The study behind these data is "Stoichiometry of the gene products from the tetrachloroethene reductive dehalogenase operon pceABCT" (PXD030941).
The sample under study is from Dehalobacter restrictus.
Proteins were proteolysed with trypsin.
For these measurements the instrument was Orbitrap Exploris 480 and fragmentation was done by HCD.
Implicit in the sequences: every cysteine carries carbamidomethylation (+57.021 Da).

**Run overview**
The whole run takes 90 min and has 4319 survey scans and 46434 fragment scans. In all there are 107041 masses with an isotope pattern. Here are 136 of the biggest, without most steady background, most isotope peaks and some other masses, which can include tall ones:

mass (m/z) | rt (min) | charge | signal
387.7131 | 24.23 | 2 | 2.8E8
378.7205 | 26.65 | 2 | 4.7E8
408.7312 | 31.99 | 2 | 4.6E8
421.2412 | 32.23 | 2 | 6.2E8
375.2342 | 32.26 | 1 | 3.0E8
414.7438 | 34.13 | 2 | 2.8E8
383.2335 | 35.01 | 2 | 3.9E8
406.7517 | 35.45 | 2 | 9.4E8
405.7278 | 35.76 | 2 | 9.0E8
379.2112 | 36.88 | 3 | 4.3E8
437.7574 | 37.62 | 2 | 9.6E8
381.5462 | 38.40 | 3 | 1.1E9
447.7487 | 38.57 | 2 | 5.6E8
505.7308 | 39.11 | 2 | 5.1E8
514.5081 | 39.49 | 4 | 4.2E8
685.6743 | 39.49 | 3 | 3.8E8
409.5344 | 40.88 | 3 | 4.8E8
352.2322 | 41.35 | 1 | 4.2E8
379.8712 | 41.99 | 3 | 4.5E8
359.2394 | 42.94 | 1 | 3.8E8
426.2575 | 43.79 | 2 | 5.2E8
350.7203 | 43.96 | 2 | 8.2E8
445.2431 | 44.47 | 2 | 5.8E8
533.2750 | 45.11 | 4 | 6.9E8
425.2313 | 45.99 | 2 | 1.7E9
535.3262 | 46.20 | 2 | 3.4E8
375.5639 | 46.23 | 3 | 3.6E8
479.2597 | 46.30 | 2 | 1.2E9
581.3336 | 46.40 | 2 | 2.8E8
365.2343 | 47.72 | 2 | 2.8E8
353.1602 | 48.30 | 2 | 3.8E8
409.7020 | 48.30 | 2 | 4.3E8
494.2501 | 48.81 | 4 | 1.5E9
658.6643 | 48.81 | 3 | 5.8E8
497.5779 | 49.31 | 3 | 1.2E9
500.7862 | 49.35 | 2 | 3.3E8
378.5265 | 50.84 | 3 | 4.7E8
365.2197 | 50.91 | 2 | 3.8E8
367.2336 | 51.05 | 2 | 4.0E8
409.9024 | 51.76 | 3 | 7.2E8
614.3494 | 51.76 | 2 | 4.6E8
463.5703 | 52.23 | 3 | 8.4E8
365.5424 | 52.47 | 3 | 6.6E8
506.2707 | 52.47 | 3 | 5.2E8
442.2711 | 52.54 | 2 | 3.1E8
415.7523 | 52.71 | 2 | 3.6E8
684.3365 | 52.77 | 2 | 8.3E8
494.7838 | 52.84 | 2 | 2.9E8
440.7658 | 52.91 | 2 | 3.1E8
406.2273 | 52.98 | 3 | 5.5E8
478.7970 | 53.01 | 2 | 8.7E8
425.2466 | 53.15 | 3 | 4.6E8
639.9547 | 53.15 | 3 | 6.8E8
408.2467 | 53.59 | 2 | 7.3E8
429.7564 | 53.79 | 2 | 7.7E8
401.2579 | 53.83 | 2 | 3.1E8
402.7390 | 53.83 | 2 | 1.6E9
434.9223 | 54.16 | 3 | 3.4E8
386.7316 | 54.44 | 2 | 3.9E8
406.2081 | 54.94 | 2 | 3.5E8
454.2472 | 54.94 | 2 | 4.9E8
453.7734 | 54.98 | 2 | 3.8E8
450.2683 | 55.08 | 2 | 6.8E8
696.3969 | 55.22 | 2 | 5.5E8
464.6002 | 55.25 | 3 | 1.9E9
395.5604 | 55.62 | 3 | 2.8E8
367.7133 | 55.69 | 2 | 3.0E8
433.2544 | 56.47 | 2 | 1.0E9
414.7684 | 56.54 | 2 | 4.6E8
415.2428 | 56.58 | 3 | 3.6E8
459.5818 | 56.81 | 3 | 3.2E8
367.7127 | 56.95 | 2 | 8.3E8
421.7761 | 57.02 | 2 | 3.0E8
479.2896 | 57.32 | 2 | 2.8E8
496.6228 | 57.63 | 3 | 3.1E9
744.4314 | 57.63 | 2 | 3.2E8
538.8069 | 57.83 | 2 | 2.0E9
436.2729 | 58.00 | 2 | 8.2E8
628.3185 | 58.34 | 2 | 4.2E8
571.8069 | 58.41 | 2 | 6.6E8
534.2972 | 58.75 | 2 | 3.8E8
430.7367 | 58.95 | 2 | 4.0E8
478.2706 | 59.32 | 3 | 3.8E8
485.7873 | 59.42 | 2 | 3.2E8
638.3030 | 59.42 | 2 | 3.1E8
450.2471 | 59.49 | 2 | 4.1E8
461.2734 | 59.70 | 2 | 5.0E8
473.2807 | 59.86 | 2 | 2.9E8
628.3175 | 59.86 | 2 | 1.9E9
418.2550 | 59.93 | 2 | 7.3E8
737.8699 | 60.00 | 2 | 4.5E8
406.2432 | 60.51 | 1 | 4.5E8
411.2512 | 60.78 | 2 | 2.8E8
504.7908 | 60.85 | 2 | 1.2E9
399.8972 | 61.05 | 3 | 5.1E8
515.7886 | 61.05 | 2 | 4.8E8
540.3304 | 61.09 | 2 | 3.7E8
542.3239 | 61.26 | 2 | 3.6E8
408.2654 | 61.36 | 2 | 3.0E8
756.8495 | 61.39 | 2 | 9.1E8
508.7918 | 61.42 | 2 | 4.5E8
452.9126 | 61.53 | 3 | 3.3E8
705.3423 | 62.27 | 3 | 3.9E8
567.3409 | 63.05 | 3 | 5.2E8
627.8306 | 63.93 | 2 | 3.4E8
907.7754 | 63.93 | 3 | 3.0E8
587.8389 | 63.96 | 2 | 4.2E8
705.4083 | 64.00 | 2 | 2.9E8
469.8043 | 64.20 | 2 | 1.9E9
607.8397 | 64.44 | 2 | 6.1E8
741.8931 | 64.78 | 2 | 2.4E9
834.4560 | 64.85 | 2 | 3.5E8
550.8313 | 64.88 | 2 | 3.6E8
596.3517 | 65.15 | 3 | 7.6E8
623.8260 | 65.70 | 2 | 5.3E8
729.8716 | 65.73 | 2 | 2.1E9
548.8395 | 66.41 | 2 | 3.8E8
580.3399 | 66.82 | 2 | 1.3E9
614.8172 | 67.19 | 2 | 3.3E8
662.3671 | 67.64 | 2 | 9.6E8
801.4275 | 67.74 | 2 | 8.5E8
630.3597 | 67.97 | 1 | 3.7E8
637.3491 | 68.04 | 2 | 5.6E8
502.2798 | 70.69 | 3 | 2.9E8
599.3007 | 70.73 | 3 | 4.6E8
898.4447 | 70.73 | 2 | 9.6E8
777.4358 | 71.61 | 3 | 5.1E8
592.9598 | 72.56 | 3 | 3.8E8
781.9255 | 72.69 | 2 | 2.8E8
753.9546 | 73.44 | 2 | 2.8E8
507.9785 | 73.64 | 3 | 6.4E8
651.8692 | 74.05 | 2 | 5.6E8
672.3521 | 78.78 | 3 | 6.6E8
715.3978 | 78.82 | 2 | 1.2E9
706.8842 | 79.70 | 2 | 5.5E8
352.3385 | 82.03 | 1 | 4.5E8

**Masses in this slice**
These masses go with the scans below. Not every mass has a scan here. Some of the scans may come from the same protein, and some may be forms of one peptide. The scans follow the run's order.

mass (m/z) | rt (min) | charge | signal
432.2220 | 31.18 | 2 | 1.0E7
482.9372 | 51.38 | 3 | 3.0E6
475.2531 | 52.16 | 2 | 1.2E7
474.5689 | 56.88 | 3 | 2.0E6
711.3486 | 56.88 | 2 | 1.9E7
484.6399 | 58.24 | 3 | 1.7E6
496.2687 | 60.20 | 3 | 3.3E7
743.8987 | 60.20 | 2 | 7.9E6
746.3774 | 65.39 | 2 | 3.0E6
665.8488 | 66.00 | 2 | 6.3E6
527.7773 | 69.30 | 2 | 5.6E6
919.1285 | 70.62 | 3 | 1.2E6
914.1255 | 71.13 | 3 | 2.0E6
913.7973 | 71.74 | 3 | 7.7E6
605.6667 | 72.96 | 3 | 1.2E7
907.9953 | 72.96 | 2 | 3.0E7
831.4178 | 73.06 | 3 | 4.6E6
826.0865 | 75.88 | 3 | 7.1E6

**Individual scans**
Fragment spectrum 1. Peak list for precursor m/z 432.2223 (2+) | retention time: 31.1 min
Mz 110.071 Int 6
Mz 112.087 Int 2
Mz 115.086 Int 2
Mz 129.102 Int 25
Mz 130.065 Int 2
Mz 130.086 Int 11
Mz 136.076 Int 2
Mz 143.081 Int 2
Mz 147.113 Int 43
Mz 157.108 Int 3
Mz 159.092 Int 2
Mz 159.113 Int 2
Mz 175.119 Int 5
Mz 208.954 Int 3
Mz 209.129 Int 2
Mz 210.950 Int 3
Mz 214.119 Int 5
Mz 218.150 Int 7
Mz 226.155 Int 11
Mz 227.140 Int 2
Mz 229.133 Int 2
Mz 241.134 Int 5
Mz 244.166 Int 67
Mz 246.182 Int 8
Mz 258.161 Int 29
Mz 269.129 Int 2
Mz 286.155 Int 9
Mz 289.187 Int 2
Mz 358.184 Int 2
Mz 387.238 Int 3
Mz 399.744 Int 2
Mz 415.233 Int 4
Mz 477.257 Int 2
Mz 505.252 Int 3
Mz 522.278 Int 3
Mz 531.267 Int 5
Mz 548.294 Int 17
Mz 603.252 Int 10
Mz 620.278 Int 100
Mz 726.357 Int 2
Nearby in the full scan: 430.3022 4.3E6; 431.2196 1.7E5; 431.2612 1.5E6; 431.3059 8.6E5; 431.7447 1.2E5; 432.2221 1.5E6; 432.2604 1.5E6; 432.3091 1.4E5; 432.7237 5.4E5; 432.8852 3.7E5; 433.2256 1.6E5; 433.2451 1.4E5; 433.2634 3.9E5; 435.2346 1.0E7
Best candidate: RNSFDPK
Assignment confidence: moderate
Not ruled out: n/a
From: Dihydroxy-acid dehydratase (ilvD, A0A857DJ01), if the peptide is right
Assignments: 112.087 is imm(R-NH3); 129.102 is y(1)-H2O+; 130.086 is y(1)-NH3+; 147.113 is y(1)+; 226.155 is y(2)-H2O+; 227.140 is y(2)-NH3+; 244.166 is y(2)+; 358.184 is b(3)+; 477.257 is a(4)+; 505.252 is b(4)+; 603.252 is b(5)-NH3+; 620.278 is b(5)+

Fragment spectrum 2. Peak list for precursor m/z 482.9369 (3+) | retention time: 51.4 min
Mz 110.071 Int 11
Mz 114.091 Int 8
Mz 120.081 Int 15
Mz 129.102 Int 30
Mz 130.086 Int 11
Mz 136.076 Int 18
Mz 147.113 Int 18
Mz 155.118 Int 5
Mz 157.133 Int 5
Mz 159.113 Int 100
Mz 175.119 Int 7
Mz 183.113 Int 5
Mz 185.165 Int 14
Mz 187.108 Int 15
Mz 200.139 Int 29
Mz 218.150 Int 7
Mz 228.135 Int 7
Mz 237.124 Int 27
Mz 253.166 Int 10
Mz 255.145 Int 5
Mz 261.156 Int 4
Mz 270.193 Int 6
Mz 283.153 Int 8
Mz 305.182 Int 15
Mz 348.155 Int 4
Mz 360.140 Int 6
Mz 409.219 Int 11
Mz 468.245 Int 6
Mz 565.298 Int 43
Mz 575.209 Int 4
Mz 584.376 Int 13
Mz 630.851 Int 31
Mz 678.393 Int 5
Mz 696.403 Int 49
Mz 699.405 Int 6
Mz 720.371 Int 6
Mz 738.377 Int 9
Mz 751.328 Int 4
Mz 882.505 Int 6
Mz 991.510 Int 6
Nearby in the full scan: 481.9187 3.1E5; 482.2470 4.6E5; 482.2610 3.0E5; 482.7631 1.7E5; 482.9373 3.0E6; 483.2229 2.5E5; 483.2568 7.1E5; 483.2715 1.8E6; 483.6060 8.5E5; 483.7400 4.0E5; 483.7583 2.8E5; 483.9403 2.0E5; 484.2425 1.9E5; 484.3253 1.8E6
Best candidate: SVIRPLTDPYSAK
Assignment confidence: very high
Not ruled out: n/a
From: Dihydroxy-acid dehydratase (ilvD, A0A857DJ01)
Assignments: 129.102 is y(1)-H2O+; 130.086 is y(1)-NH3+; 136.076 is imm(Y); 147.113 is y(1)+; 159.113 is a(2)+; 187.108 is b(2)+; 200.139 is y(2)-H2O+; 218.150 is y(2)+; 270.193 is internal-IR; 283.153 is y(5)++; 305.182 is y(3)+; 348.155 is internal-PYS; 468.245 is y(4)+; 565.298 is y(5)+; 630.851 is y(11)++; 882.505 is b(8)+; 991.510 is y(9)+

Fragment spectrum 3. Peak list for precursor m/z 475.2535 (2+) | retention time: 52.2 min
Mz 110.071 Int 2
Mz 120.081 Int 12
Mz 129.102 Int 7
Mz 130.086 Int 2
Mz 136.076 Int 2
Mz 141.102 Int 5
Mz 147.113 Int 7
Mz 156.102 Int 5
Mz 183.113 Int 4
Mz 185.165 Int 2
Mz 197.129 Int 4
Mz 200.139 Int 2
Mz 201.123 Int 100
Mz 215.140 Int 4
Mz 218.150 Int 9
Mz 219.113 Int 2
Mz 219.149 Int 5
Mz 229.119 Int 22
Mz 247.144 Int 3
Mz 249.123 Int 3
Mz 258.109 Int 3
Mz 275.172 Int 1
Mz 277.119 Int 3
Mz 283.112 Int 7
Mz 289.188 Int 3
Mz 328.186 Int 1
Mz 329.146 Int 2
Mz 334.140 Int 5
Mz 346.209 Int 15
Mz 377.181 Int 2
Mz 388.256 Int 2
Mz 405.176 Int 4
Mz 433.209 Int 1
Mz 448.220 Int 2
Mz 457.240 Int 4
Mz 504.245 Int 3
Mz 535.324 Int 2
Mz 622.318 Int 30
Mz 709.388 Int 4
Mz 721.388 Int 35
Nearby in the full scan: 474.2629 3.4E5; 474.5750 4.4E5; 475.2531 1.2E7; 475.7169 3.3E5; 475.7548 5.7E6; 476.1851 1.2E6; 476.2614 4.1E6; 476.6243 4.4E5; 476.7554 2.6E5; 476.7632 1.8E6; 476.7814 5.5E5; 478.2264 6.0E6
Best candidate: DIVFEGAAK
Assignment confidence: high
Not ruled out: n/a
From: Dihydroxy-acid dehydratase (ilvD, A0A857DJ01)
Assignments: 120.081 is imm(F); 129.102 is y(1)-H2O+; 130.086 is y(1)-NH3+; 147.113 is y(1)+; 200.139 is y(2)-H2O+; 201.123 is a(2)+; 218.150 is y(2)+; 219.149 is internal-VF-CO; 229.119 is b(2)+; 247.144 is internal-VF; 249.123 is internal-FE-CO; 258.109 is internal-EGA; 277.119 is internal-FE; 289.188 is y(3)+; 328.186 is b(3)+; 329.146 is internal-EGAA; 334.140 is internal-FEG; 346.209 is y(4)+; 405.176 is internal-FEGA; 433.209 is internal-VFEG; 457.240 is b(4)-H2O+; 622.318 is y(6)+; 721.388 is y(7)+

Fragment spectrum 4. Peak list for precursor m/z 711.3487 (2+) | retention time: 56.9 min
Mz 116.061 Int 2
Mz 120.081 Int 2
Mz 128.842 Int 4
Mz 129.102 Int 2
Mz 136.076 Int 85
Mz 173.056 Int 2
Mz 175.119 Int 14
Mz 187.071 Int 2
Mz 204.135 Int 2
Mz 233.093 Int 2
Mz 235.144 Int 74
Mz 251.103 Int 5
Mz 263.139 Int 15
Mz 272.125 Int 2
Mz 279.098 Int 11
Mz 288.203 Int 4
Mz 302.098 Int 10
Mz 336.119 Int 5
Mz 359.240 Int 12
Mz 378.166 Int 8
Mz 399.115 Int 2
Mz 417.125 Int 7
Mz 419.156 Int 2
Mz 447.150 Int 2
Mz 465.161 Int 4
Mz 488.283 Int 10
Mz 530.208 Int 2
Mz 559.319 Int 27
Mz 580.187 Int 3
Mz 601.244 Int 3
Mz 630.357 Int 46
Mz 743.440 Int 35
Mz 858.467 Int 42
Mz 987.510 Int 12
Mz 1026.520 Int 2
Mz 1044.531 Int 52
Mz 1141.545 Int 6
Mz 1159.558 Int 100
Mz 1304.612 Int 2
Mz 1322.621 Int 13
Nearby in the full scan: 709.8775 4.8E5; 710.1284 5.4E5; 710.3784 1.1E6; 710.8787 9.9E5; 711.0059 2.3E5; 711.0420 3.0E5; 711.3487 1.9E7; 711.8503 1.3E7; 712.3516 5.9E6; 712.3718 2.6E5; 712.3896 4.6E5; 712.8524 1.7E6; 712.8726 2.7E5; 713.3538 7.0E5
Best candidate: VYDGEDLAAEAIR
Assignment confidence: very high
Not ruled out: n/a
From: Dihydroxy-acid dehydratase (ilvD, A0A857DJ01)
Assignments: 136.076 is imm(Y); 173.056 is internal-DG; 175.119 is y(1)+; 187.071 is internal-GE; 235.144 is a(2)+; 251.103 is internal-YD-CO; 263.139 is b(2)+; 272.125 is internal-AAE; 279.098 is internal-YD; 288.203 is y(2)+; 302.098 is internal-DGE; 336.119 is internal-YDG; 359.240 is y(3)+; 378.166 is b(3)+; 417.125 is internal-DGED; 465.161 is internal-YDGE; 488.283 is y(4)+; 559.319 is y(5)+; 630.357 is y(6)+; 743.440 is y(7)+; 858.467 is y(8)+; 987.510 is y(9)+; 1026.520 is y(10)-H2O+; 1044.531 is y(10)+; 1141.545 is y(11)-H2O+; 1159.558 is y(11)+; 1304.612 is y(12)-H2O+; 1322.621 is y(12)+

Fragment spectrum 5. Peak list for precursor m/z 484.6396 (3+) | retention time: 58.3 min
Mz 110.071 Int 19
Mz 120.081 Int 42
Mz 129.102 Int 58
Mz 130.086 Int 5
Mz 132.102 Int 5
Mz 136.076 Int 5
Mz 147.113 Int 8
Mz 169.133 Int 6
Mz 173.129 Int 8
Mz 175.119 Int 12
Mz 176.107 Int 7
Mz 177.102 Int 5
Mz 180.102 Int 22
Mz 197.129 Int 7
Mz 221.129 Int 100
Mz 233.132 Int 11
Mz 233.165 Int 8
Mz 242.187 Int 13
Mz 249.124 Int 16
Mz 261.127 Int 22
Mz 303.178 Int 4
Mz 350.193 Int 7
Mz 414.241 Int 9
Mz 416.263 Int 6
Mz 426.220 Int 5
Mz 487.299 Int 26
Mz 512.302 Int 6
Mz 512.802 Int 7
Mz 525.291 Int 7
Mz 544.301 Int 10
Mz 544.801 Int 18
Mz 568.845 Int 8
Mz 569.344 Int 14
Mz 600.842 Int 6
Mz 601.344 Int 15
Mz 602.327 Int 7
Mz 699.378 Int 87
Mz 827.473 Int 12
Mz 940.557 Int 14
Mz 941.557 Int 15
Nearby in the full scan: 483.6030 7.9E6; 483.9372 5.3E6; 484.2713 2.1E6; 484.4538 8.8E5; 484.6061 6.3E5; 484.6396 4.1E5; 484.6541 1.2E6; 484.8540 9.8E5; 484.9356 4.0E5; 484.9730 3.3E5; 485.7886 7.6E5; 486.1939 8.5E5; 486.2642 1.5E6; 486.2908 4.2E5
Best candidate: not identified
Seems to contain ions of: TFLM[Oxidation]LKPDAIQR (3+), giving 175.119 is y(1)+; 249.124 is b(2)+; 303.178 is y(2)+; 416.263 is y(3)+; 487.299 is y(4)+; 602.327 is y(5)+; 699.378 is y(6)+; 827.473 is y(7)+; 940.557 is y(8)+

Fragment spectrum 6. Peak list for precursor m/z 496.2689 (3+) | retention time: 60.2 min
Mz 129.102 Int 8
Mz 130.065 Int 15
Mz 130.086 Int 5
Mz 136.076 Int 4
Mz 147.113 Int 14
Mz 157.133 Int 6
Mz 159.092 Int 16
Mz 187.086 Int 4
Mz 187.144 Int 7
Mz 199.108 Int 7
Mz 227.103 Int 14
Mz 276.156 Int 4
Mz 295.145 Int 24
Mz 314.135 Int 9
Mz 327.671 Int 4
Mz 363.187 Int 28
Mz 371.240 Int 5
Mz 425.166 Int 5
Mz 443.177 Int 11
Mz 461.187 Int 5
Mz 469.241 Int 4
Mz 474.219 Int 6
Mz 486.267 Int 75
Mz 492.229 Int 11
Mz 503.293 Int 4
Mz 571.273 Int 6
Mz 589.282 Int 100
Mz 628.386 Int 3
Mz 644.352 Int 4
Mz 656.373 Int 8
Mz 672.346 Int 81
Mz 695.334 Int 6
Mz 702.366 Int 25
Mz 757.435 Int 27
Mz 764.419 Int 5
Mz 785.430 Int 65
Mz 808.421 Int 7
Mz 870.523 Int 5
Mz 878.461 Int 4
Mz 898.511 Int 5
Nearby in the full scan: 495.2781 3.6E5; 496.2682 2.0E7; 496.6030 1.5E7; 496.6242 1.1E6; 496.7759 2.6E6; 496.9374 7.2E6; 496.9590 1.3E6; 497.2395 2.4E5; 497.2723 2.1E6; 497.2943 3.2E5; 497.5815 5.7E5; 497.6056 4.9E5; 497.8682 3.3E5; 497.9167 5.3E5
Best candidate: RTIDWLLPESEK
Assignment confidence: very high
Not ruled out: n/a
From: Dihydroxy-acid dehydratase (ilvD, A0A857DJ01)
Assignments: 129.102 is y(1)-H2O+; 130.086 is y(1)-NH3+; 147.113 is y(1)+; 159.092 is imm(W); 199.108 is internal-PE-CO; 227.103 is internal-PE; 276.156 is y(2)+; 295.145 is y(5)++; 314.135 is internal-PES; 327.671 is b(5)-H2O++; 363.187 is y(3)+; 371.240 is b(3)+; 443.177 is internal-PESE; 469.241 is b(4)-NH3+; 474.219 is y(4)-H2O+; 486.267 is b(4)+; 492.229 is y(4)+; 571.273 is y(5)-H2O+; 589.282 is y(5)+; 644.352 is a(5)+; 672.346 is b(5)+; 702.366 is y(6)+; 757.435 is a(6)+; 785.430 is b(6)+; 870.523 is a(7)+; 898.511 is b(7)+

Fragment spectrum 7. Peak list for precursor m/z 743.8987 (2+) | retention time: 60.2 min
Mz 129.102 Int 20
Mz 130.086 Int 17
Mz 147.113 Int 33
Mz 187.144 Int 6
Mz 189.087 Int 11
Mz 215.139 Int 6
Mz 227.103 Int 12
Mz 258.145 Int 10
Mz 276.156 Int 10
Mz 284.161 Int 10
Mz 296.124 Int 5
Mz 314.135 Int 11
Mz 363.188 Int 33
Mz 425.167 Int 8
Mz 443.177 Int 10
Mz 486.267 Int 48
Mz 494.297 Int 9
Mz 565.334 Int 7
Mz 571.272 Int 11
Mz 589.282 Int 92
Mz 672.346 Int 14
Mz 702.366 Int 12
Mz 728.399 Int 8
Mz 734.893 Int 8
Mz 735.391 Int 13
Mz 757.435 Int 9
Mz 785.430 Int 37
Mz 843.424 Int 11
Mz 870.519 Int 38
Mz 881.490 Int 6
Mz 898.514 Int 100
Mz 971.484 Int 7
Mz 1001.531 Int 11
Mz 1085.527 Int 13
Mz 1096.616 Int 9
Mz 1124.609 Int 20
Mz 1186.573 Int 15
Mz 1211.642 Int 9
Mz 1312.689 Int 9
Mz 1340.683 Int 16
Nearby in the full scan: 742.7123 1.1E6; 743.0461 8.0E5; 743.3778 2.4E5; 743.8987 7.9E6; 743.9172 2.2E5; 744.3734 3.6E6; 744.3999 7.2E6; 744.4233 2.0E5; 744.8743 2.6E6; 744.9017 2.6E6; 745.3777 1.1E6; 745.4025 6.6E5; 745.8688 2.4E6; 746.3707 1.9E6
The same neutral mass as scan 6, at another charge and at about the same time. The peaks in common include scan 6's b(5)+, b(6)+, b(7)+, y(1)+, y(2)+, y(3)+, y(5)+ and y(6)+.
Best candidate: RTIDWLLPESEK
Assignment confidence: very high
Not ruled out: n/a
From: Dihydroxy-acid dehydratase (ilvD, A0A857DJ01)
Assignments: 129.102 is y(1)-H2O+; 130.086 is y(1)-NH3+; 147.113 is y(1)+; 187.144 is internal-TI-CO; 215.139 is internal-TI; 227.103 is internal-PE; 258.145 is y(2)-H2O+; 276.156 is y(2)+; 296.124 is internal-PES-H2O; 314.135 is internal-PES; 363.188 is y(3)+; 443.177 is internal-PESE; 486.267 is b(4)+; 571.272 is y(5)-H2O+; 589.282 is y(5)+; 672.346 is b(5)+; 702.366 is y(6)+; 734.893 is precursor-H2O++; 735.391 is precursor-NH3++; 757.435 is a(6)+; 785.430 is b(6)+; 870.519 is a(7)+; 881.490 is b(7)-NH3+; 898.514 is b(7)+; 1001.531 is y(8)+; 1096.616 is a(9)+; 1124.609 is b(9)+; 1211.642 is b(10)+; 1312.689 is y(11)-H2O+; 1340.683 is b(11)+
Likely also present: STLTNQDYASFLK (2+), giving 189.087 is b(2)+; 494.297 is y(4)+; 565.334 is y(5)+; 728.399 is y(6)+; 843.424 is y(7)+; 971.484 is y(8)+; 1085.527 is y(9)+; 1186.573 is y(10)+

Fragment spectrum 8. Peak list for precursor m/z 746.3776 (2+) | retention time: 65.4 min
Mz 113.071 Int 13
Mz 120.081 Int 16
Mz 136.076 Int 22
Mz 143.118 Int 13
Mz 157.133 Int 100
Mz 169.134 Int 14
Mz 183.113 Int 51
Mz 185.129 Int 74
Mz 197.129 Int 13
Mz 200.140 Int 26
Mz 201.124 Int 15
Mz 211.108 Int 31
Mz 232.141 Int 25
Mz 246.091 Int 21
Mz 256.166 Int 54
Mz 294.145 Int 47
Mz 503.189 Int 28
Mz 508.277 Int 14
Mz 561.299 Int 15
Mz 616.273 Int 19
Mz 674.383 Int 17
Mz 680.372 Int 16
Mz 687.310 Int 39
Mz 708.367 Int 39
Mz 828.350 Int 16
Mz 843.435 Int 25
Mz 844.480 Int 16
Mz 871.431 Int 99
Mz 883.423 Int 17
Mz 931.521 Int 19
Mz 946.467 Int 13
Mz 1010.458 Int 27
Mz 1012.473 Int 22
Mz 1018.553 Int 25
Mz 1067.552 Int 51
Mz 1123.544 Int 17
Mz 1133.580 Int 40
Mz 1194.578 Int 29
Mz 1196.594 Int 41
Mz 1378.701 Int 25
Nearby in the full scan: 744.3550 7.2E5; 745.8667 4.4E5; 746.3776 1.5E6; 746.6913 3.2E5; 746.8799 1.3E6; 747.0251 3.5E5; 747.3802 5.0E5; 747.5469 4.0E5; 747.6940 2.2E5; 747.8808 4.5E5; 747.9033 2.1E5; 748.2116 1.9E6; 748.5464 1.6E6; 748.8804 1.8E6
Best candidate: GMGLDSSVALLTDGR
Assignment confidence: high
Not ruled out: n/a
From: Dihydroxy-acid dehydratase (ilvD, A0A857DJ01)
Assignments: 232.141 is y(2)+; 246.091 is b(3)+; 561.299 is y(5)+; 674.383 is y(6)+; 931.521 is y(9)+; 1018.553 is y(10)+; 1133.580 is y(11)+

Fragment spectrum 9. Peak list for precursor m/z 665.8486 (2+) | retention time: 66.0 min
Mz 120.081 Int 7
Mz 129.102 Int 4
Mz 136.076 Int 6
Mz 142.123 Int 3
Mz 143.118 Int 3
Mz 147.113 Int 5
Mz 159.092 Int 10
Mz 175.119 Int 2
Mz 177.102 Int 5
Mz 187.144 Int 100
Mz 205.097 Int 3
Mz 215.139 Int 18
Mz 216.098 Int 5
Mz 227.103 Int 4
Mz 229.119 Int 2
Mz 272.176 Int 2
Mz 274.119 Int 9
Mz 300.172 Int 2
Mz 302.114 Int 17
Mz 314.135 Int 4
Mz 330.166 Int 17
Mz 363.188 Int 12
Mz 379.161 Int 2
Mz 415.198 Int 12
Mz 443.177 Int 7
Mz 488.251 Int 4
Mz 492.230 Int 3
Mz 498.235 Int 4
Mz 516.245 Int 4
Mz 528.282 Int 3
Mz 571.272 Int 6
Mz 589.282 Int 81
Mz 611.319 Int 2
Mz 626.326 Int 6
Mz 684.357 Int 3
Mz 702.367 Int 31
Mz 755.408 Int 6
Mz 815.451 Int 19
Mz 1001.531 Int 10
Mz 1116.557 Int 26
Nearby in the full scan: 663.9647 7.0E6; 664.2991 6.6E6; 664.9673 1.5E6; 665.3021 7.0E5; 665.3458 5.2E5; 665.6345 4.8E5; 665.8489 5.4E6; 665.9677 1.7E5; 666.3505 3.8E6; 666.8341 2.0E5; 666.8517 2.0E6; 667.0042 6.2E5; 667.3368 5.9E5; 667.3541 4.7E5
Compared with scan 7, this peptide measures about 156.10 Da lighter. Shared peaks include that scan's y(1)+, y(3)+, y(5)+, y(6)+ and y(8)+. Moved by the same mass: that scan's b(4)+ to 330.166 (b(3)+ here), b(5)+ to 516.245 (b(4)+ here).
Best candidate: TIDWLLPESEK
Assignment confidence: very high
Not ruled out: n/a
From: Dihydroxy-acid dehydratase (ilvD, A0A857DJ01)
Assignments: 129.102 is y(1)-H2O+; 147.113 is y(1)+; 159.092 is imm(W); 187.144 is a(2)+; 215.139 is b(2)+; 227.103 is internal-PE; 229.119 is internal-ID; 272.176 is internal-WL-CO; 274.119 is internal-DW-CO; 300.172 is internal-WL; 302.114 is internal-DW; 314.135 is internal-PES; 330.166 is b(3)+; 363.188 is y(3)+; 415.198 is internal-IDW; 443.177 is internal-PESE; 488.251 is a(4)+; 492.230 is y(4)+; 498.235 is b(4)-H2O+; 516.245 is b(4)+; 528.282 is internal-IDWL; 571.272 is y(5)-H2O+; 589.282 is y(5)+; 611.319 is b(5)-H2O+; 684.357 is y(6)-H2O+; 702.367 is y(6)+; 815.451 is y(7)+; 1001.531 is y(8)+; 1116.557 is y(9)+

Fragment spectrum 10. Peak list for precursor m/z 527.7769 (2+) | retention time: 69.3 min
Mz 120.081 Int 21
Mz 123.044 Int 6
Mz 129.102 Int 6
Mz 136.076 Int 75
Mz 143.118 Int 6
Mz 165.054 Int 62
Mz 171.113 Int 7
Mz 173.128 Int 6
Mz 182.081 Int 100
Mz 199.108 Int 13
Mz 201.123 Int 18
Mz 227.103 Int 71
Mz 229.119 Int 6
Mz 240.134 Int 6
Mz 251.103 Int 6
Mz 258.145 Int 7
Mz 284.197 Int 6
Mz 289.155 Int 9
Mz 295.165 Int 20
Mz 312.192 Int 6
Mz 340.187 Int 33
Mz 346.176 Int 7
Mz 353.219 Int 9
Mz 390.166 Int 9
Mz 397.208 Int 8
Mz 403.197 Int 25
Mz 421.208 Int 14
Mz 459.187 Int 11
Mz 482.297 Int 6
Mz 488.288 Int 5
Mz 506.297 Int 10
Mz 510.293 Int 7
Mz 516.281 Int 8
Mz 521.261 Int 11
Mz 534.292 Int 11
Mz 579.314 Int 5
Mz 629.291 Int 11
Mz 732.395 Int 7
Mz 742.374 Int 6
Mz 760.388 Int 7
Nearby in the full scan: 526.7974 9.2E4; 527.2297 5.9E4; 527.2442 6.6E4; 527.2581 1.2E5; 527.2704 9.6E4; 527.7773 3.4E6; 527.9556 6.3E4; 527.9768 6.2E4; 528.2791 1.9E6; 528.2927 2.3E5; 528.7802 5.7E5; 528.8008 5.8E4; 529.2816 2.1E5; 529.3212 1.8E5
Best candidate: no peptide assigned

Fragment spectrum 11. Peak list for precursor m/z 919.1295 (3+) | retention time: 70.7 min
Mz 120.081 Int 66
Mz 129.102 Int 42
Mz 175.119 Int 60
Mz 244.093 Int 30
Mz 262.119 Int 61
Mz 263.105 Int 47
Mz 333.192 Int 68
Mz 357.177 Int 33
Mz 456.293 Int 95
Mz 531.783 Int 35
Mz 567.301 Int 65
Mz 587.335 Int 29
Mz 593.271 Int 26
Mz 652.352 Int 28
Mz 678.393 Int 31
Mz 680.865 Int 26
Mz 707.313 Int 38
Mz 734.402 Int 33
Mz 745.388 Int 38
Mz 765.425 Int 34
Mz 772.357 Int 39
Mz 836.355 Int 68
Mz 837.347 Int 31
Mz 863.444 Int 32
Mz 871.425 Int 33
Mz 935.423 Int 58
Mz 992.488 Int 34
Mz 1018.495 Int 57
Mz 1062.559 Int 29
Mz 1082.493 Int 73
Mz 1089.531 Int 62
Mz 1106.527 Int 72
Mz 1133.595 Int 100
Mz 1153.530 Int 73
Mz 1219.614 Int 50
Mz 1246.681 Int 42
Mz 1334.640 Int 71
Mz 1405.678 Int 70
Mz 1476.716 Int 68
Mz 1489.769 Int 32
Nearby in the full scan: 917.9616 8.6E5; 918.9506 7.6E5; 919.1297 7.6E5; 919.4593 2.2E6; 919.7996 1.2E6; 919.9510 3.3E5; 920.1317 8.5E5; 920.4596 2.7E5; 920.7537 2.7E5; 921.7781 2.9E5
Best candidate: GLSIGHISPEAALGGEIAFVENGDM[Oxidation]VR
Assignment confidence: very high
Not ruled out: n/a
From: Dihydroxy-acid dehydratase (ilvD, A0A857DJ01)
Assignments: 120.081 is imm(F); 175.119 is y(1)+; 244.093 is internal-EN; 357.177 is internal-LGGE; 531.783 is b(11)++; 567.301 is b(12)++; 593.271 is y(5)+; 652.352 is b(14)++; 678.393 is b(7)+; 680.865 is b(15)++; 707.313 is y(6)+; 745.388 is b(16)++; 765.425 is b(8)+; 772.357 is y(7)-CH4SO+; 836.355 is y(7)+; 871.425 is y(8)-CH4SO+; 935.423 is y(8)+; 1018.495 is y(9)-CH4SO+; 1062.559 is b(11)+; 1082.493 is y(9)+; 1089.531 is y(10)-CH4SO+; 1133.595 is b(12)+; 1153.530 is y(10)+; 1246.681 is b(13)+; 1489.769 is b(16)+

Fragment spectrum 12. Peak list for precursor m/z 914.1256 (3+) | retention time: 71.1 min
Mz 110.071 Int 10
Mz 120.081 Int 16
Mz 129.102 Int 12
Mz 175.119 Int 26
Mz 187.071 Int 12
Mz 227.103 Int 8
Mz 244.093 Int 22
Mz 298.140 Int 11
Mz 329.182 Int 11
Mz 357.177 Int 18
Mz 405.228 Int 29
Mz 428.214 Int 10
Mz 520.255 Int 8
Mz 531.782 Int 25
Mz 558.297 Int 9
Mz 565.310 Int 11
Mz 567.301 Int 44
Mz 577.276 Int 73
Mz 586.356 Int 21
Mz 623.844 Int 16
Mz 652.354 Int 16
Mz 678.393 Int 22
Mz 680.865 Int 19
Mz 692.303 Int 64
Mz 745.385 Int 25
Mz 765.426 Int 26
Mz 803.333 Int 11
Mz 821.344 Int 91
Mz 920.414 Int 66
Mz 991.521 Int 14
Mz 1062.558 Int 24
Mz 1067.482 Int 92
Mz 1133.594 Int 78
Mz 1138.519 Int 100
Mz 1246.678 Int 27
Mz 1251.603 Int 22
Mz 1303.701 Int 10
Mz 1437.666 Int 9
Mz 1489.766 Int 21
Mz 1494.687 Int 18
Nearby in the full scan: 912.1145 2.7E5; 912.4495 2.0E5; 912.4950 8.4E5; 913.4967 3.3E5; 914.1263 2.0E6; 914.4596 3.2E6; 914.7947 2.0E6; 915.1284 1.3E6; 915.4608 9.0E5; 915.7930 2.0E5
Relative to scan 11, this peptide measures about 15.01 Da lighter. Recurring here: that scan's b(12)+, b(12)++, b(13)+, b(14)++, b(15)++, b(16)+, b(16)++ and y(1)+. Moved by the same mass: that scan's y(6)+ to 692.303, y(7)+ to 821.344, y(8)+ to 920.414, y(9)+ to 1067.482, y(10)+ to 1138.519.
Best candidate: GLSIGHISPEAALGGEIAFVEN[Deamidated]GDMVR
Assignment confidence: very high
Not ruled out: n/a
From: Dihydroxy-acid dehydratase (ilvD, A0A857DJ01)
Assignments: 110.071 is imm(H); 120.081 is imm(F); 175.119 is y(1)+; 187.071 is internal-GE; 227.103 is internal-PE; 244.093 is internal-GGE; 298.140 is internal-PEA; 357.177 is internal-LGGE; 405.228 is y(3)+; 520.255 is y(4)+; 531.782 is b(11)++; 558.297 is b(12)-H2O++; 565.310 is b(6)+; 567.301 is b(12)++; 577.276 is y(5)+; 623.844 is b(13)++; 652.354 is b(14)++; 678.393 is b(7)+; 680.865 is b(15)++; 692.303 is y(6)+; 745.385 is b(16)++; 765.426 is b(8)+; 803.333 is y(7)-H2O+; 821.344 is y(7)+; 920.414 is y(8)+; 991.521 is b(10)+; 1062.558 is b(11)+; 1067.482 is y(9)+; 1133.594 is b(12)+; 1138.519 is y(10)+; 1246.678 is b(13)+; 1251.603 is y(11)+; 1303.701 is b(14)+; 1437.666 is y(13)+; 1489.766 is b(16)+; 1494.687 is y(14)+

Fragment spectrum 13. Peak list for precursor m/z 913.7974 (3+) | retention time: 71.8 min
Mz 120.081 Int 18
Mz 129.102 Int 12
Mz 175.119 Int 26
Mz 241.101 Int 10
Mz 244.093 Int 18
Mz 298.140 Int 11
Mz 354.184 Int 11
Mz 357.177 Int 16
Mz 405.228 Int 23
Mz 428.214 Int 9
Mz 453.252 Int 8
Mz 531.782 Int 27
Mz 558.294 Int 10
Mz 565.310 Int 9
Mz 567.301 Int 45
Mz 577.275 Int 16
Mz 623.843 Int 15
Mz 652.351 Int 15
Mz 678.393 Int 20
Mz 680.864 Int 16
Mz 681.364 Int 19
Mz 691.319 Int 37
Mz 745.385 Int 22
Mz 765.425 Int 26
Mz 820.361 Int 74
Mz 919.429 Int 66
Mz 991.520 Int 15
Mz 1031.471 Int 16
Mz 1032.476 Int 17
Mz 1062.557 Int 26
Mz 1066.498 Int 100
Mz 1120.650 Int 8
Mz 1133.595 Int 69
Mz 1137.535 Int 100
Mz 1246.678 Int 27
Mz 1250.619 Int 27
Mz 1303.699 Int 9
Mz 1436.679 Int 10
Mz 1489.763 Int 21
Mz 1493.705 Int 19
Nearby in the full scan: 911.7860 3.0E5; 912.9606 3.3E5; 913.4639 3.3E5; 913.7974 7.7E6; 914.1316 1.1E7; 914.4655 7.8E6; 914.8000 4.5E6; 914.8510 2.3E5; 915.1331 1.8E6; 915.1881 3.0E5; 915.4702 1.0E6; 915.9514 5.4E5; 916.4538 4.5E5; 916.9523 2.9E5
Against scan 12, the neutral mass is about 0.98 Da lighter. The peaks in common include scan 12's b(14)+, b(14)++, b(15)++, b(16)+, b(16)++, y(1)+, y(3)+ and y(5)+. Moved by the same mass: scan 12's y(6)+ to 691.319, y(7)+ to 820.361, y(8)+ to 919.429, y(9)+ to 1066.498, y(10)+ to 1137.535.
Best candidate: GLSIGHISPEAALGGEIAFVENGDMVR
Assignment confidence: very high
Not ruled out: n/a
From: Dihydroxy-acid dehydratase (ilvD, A0A857DJ01)
Assignments: 120.081 is imm(F); 175.119 is y(1)+; 244.093 is internal-EN; 298.140 is internal-PEA; 357.177 is internal-LGGE; 405.228 is y(3)+; 531.782 is b(11)++; 558.294 is b(12)-H2O++; 565.310 is b(6)+; 567.301 is b(12)++; 577.275 is y(5)+; 623.843 is b(13)++; 652.351 is b(14)++; 678.393 is b(7)+; 680.864 is b(15)++; 681.364 is b(15)++ isotope; 691.319 is y(6)+; 745.385 is b(16)++; 765.425 is b(8)+; 820.361 is y(7)+; 919.429 is y(8)+; 991.520 is b(10)+; 1062.557 is b(11)+; 1066.498 is y(9)+; 1133.595 is b(12)+; 1137.535 is y(10)+; 1246.678 is b(13)+; 1250.619 is y(11)+; 1303.699 is b(14)+; 1436.679 is y(13)+; 1489.763 is b(16)+; 1493.705 is y(14)+

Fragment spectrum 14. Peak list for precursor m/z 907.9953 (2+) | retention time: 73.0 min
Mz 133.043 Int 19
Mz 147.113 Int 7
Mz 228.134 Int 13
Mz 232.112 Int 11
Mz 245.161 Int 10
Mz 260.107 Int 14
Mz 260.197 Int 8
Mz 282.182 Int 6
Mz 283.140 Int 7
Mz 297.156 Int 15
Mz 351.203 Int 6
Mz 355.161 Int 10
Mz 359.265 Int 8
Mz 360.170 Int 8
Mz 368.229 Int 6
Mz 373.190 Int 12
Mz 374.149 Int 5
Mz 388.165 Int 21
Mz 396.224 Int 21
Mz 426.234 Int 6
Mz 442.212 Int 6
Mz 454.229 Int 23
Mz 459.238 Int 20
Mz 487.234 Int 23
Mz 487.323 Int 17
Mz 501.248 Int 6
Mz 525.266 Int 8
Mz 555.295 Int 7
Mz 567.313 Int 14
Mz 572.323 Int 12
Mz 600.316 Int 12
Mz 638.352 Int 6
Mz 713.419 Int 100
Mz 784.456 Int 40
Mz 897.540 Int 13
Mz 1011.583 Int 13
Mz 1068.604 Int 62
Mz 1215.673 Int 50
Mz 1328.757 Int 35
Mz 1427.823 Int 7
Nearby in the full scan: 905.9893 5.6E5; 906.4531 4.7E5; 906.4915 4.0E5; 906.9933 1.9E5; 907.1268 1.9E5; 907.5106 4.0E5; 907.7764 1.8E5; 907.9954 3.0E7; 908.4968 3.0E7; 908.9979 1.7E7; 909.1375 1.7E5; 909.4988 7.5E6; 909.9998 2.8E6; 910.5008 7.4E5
Best candidate: GGLCVLFGNLAPEGAVIK
Assignment confidence: very high
Not ruled out: n/a
From: Dihydroxy-acid dehydratase (ilvD, A0A857DJ01)
Assignments: 133.043 is imm(C(cam)); 147.113 is y(1)+; 228.134 is b(3)+; 232.112 is internal-CV-CO; 260.107 is internal-CV; 260.197 is y(2)+; 282.182 is internal-LAP; 355.161 is internal-APEG; 359.265 is y(3)+; 360.170 is a(4)+; 373.190 is internal-LCV; 388.165 is b(4)+; 396.224 is internal-NLAP; 454.229 is internal-PEGAV; 459.238 is a(5)+; 487.234 is b(5)+; 487.323 is y(5)+; 567.313 is internal-PEGAVI; 572.323 is a(6)+; 600.316 is b(6)+; 713.419 is y(7)+; 784.456 is y(8)+; 897.540 is y(9)+; 1011.583 is y(10)+; 1068.604 is y(11)+; 1215.673 is y(12)+; 1328.757 is y(13)+; 1427.823 is y(14)+

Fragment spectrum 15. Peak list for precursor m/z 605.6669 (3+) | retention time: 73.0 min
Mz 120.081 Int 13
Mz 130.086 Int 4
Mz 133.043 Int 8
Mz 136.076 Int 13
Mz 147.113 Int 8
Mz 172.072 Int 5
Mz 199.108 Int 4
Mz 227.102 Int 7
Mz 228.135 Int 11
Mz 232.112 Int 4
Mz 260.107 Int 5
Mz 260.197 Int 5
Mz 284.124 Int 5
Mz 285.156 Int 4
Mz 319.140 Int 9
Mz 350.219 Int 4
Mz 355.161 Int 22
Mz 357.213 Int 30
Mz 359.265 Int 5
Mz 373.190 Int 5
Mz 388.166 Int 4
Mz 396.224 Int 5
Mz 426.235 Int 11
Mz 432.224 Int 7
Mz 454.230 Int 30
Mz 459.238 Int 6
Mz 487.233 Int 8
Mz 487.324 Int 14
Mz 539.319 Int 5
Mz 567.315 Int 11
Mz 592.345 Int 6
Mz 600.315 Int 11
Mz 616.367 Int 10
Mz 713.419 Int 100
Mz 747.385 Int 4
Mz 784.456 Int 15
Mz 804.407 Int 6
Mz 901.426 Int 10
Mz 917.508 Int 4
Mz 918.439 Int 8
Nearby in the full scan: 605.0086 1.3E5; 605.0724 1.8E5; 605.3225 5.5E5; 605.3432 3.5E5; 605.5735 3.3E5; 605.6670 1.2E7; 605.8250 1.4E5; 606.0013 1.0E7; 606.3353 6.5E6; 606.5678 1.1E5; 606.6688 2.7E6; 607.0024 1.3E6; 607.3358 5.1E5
Same neutral mass as scan 14, at another charge and at about the same time. The peaks in common include that scan's b(5)+, b(6)+, y(1)+, y(2)+, y(3)+, y(5)+, y(7)+ and y(8)+.
Best candidate: GGLCVLFGNLAPEGAVIK
Assignment confidence: very high
Not ruled out: n/a
From: Dihydroxy-acid dehydratase (ilvD, A0A857DJ01)
Assignments: 120.081 is imm(F); 130.086 is y(1)-NH3+; 133.043 is imm(C(cam)); 147.113 is y(1)+; 172.072 is internal-GN; 199.108 is internal-PE-CO; 227.102 is internal-PE; 228.135 is b(3)+; 232.112 is internal-CV-CO; 260.107 is internal-CV; 260.197 is y(2)+; 284.124 is internal-PEG; 285.156 is internal-GNL; 319.140 is internal-FGN; 355.161 is internal-APEG; 357.213 is y(7)++; 359.265 is y(3)+; 373.190 is internal-LCV; 388.166 is b(4)+; 396.224 is internal-NLAP; 432.224 is internal-LFGN; 454.230 is internal-PEGAV; 459.238 is a(5)+; 487.233 is b(5)+; 487.324 is y(5)+; 567.315 is internal-PEGAVI; 600.315 is b(6)+; 616.367 is y(6)+; 713.419 is y(7)+; 747.385 is b(7)+; 784.456 is y(8)+; 804.407 is b(8)+; 901.426 is b(9)-NH3+

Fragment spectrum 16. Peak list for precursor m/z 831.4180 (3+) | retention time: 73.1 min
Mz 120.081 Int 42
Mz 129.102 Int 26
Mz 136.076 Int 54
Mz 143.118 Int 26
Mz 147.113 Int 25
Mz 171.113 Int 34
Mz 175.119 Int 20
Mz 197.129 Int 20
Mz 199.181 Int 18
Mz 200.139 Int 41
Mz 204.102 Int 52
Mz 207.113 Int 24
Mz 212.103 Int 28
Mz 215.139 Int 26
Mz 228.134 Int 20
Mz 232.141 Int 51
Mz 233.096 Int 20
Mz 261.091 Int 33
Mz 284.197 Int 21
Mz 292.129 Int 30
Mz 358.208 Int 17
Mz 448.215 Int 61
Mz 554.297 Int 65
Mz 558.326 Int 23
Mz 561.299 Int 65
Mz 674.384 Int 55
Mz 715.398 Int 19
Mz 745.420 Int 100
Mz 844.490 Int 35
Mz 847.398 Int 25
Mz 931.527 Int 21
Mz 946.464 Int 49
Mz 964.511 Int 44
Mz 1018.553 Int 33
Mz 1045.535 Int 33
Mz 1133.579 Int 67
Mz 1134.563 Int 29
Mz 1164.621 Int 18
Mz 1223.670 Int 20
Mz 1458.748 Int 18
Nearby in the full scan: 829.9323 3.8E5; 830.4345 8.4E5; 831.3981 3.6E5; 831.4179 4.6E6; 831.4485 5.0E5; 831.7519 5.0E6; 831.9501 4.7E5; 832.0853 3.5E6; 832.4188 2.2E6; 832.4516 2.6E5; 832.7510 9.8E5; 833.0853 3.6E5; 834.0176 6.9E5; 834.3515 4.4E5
Compared with scan 8, this peptide measures about 1000.49 Da heavier. Shared peaks include scan 8's y(2)+, y(5)+, y(6)+, y(9)+, y(10)+ and y(11)+.
Best candidate: EMLGPTATLAGM[Oxidation]GLDSSVALLTDGR
Assignment confidence: high
Not ruled out: n/a
From: Dihydroxy-acid dehydratase (ilvD, A0A857DJ01)
Assignments: 175.119 is y(1)+; 232.141 is y(2)+; 233.096 is a(2)+; 261.091 is b(2)+; 284.197 is internal-VAL; 448.215 is y(4)+; 561.299 is y(5)+; 674.384 is y(6)+; 745.420 is y(7)+; 844.490 is y(8)+; 931.527 is y(9)+; 1018.553 is y(10)+; 1133.579 is y(11)+

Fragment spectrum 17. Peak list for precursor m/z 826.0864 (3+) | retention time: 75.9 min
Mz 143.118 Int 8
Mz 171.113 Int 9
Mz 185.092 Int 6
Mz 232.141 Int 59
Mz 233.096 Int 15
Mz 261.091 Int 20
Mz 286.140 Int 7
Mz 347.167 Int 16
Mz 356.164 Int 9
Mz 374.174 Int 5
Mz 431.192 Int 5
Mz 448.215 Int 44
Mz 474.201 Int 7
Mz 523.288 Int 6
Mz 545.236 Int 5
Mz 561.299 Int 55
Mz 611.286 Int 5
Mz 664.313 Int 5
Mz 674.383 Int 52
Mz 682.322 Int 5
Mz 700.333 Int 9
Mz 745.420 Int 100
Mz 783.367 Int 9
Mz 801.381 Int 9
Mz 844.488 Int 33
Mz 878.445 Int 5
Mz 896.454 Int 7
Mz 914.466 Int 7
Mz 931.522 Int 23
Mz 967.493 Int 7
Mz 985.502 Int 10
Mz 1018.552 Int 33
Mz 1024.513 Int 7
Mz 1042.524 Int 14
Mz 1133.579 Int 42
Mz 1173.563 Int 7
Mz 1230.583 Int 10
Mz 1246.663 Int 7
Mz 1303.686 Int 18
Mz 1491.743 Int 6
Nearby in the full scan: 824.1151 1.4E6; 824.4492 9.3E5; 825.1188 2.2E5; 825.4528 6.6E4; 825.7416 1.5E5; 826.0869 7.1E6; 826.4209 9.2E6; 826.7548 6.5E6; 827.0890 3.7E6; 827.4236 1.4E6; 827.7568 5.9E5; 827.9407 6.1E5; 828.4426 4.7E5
Compared with scan 16, this peptide measures about 15.99 Da lighter. Recurring here: scan 16's y(4)+, y(5)+, y(6)+, y(7)+, y(8)+, y(9)+, y(10)+ and y(11)+.
Best candidate: EMLGPTATLAGMGLDSSVALLTDGR
Assignment confidence: very high
Not ruled out: n/a
From: Dihydroxy-acid dehydratase (ilvD, A0A857DJ01)
Assignments: 143.118 is internal-LG-CO; 171.113 is internal-LG; 232.141 is y(2)+; 233.096 is a(2)+; 261.091 is b(2)+; 286.140 is internal-GLD; 347.167 is y(3)+; 356.164 is b(3)-H2O+; 374.174 is b(3)+; 431.192 is b(4)+; 448.215 is y(4)+; 561.299 is y(5)+; 611.286 is b(6)-H2O+; 674.383 is y(6)+; 682.322 is b(7)-H2O+; 700.333 is b(7)+; 745.420 is y(7)+; 783.367 is b(8)-H2O+; 801.381 is b(8)+; 844.488 is y(8)+; 896.454 is b(9)-H2O+; 914.466 is b(9)+; 931.522 is y(9)+; 967.493 is b(10)-H2O+; 985.502 is b(10)+; 1018.552 is y(10)+; 1024.513 is b(11)-H2O+; 1042.524 is b(11)+; 1133.579 is y(11)+; 1173.563 is b(12)+; 1230.583 is b(13)+; 1246.663 is y(12)+; 1303.686 is y(13)+; 1491.743 is y(15)+

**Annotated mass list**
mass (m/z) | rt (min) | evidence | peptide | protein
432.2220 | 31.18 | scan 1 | RNSFDPK (uncertain) | ilvD, if the peptide is right
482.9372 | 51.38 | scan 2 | SVIRPLTDPYSAK | ilvD
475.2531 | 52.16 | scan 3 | DIVFEGAAK | ilvD
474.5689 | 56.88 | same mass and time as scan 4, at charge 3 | VYDGEDLAAEAIR | ilvD
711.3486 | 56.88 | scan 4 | VYDGEDLAAEAIR | ilvD
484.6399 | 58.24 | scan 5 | unknown | -
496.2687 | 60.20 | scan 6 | RTIDWLLPESEK | ilvD
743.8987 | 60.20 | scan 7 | RTIDWLLPESEK | ilvD
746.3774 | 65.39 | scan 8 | GMGLDSSVALLTDGR | ilvD
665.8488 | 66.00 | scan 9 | TIDWLLPESEK | ilvD
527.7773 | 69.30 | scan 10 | unknown | -
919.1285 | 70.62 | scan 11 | GLSIGHISPEAALGGEIAFVENGDM[Oxidation]VR | ilvD
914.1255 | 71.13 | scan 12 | GLSIGHISPEAALGGEIAFVEN[Deamidated]GDMVR | ilvD
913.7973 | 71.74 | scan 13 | GLSIGHISPEAALGGEIAFVENGDMVR | ilvD
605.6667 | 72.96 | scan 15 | GGLCVLFGNLAPEGAVIK | ilvD
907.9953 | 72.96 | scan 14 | GGLCVLFGNLAPEGAVIK | ilvD
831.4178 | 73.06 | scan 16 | EMLGPTATLAGM[Oxidation]GLDSSVALLTDGR | ilvD
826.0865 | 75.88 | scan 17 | EMLGPTATLAGMGLDSSVALLTDGR | ilvD

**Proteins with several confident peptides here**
- Scans 2, 3, 4, 6, 7, 8, 9, 11, 12, 13, 14, 15, 16 and 17: 9 peptides of Dihydroxy-acid dehydratase (ilvD, A0A857DJ01). These scans cover residues 359-389, 397-418, 443-467, 474-500 and 506-517 of its 565 residues. Scan 1 may belong here too.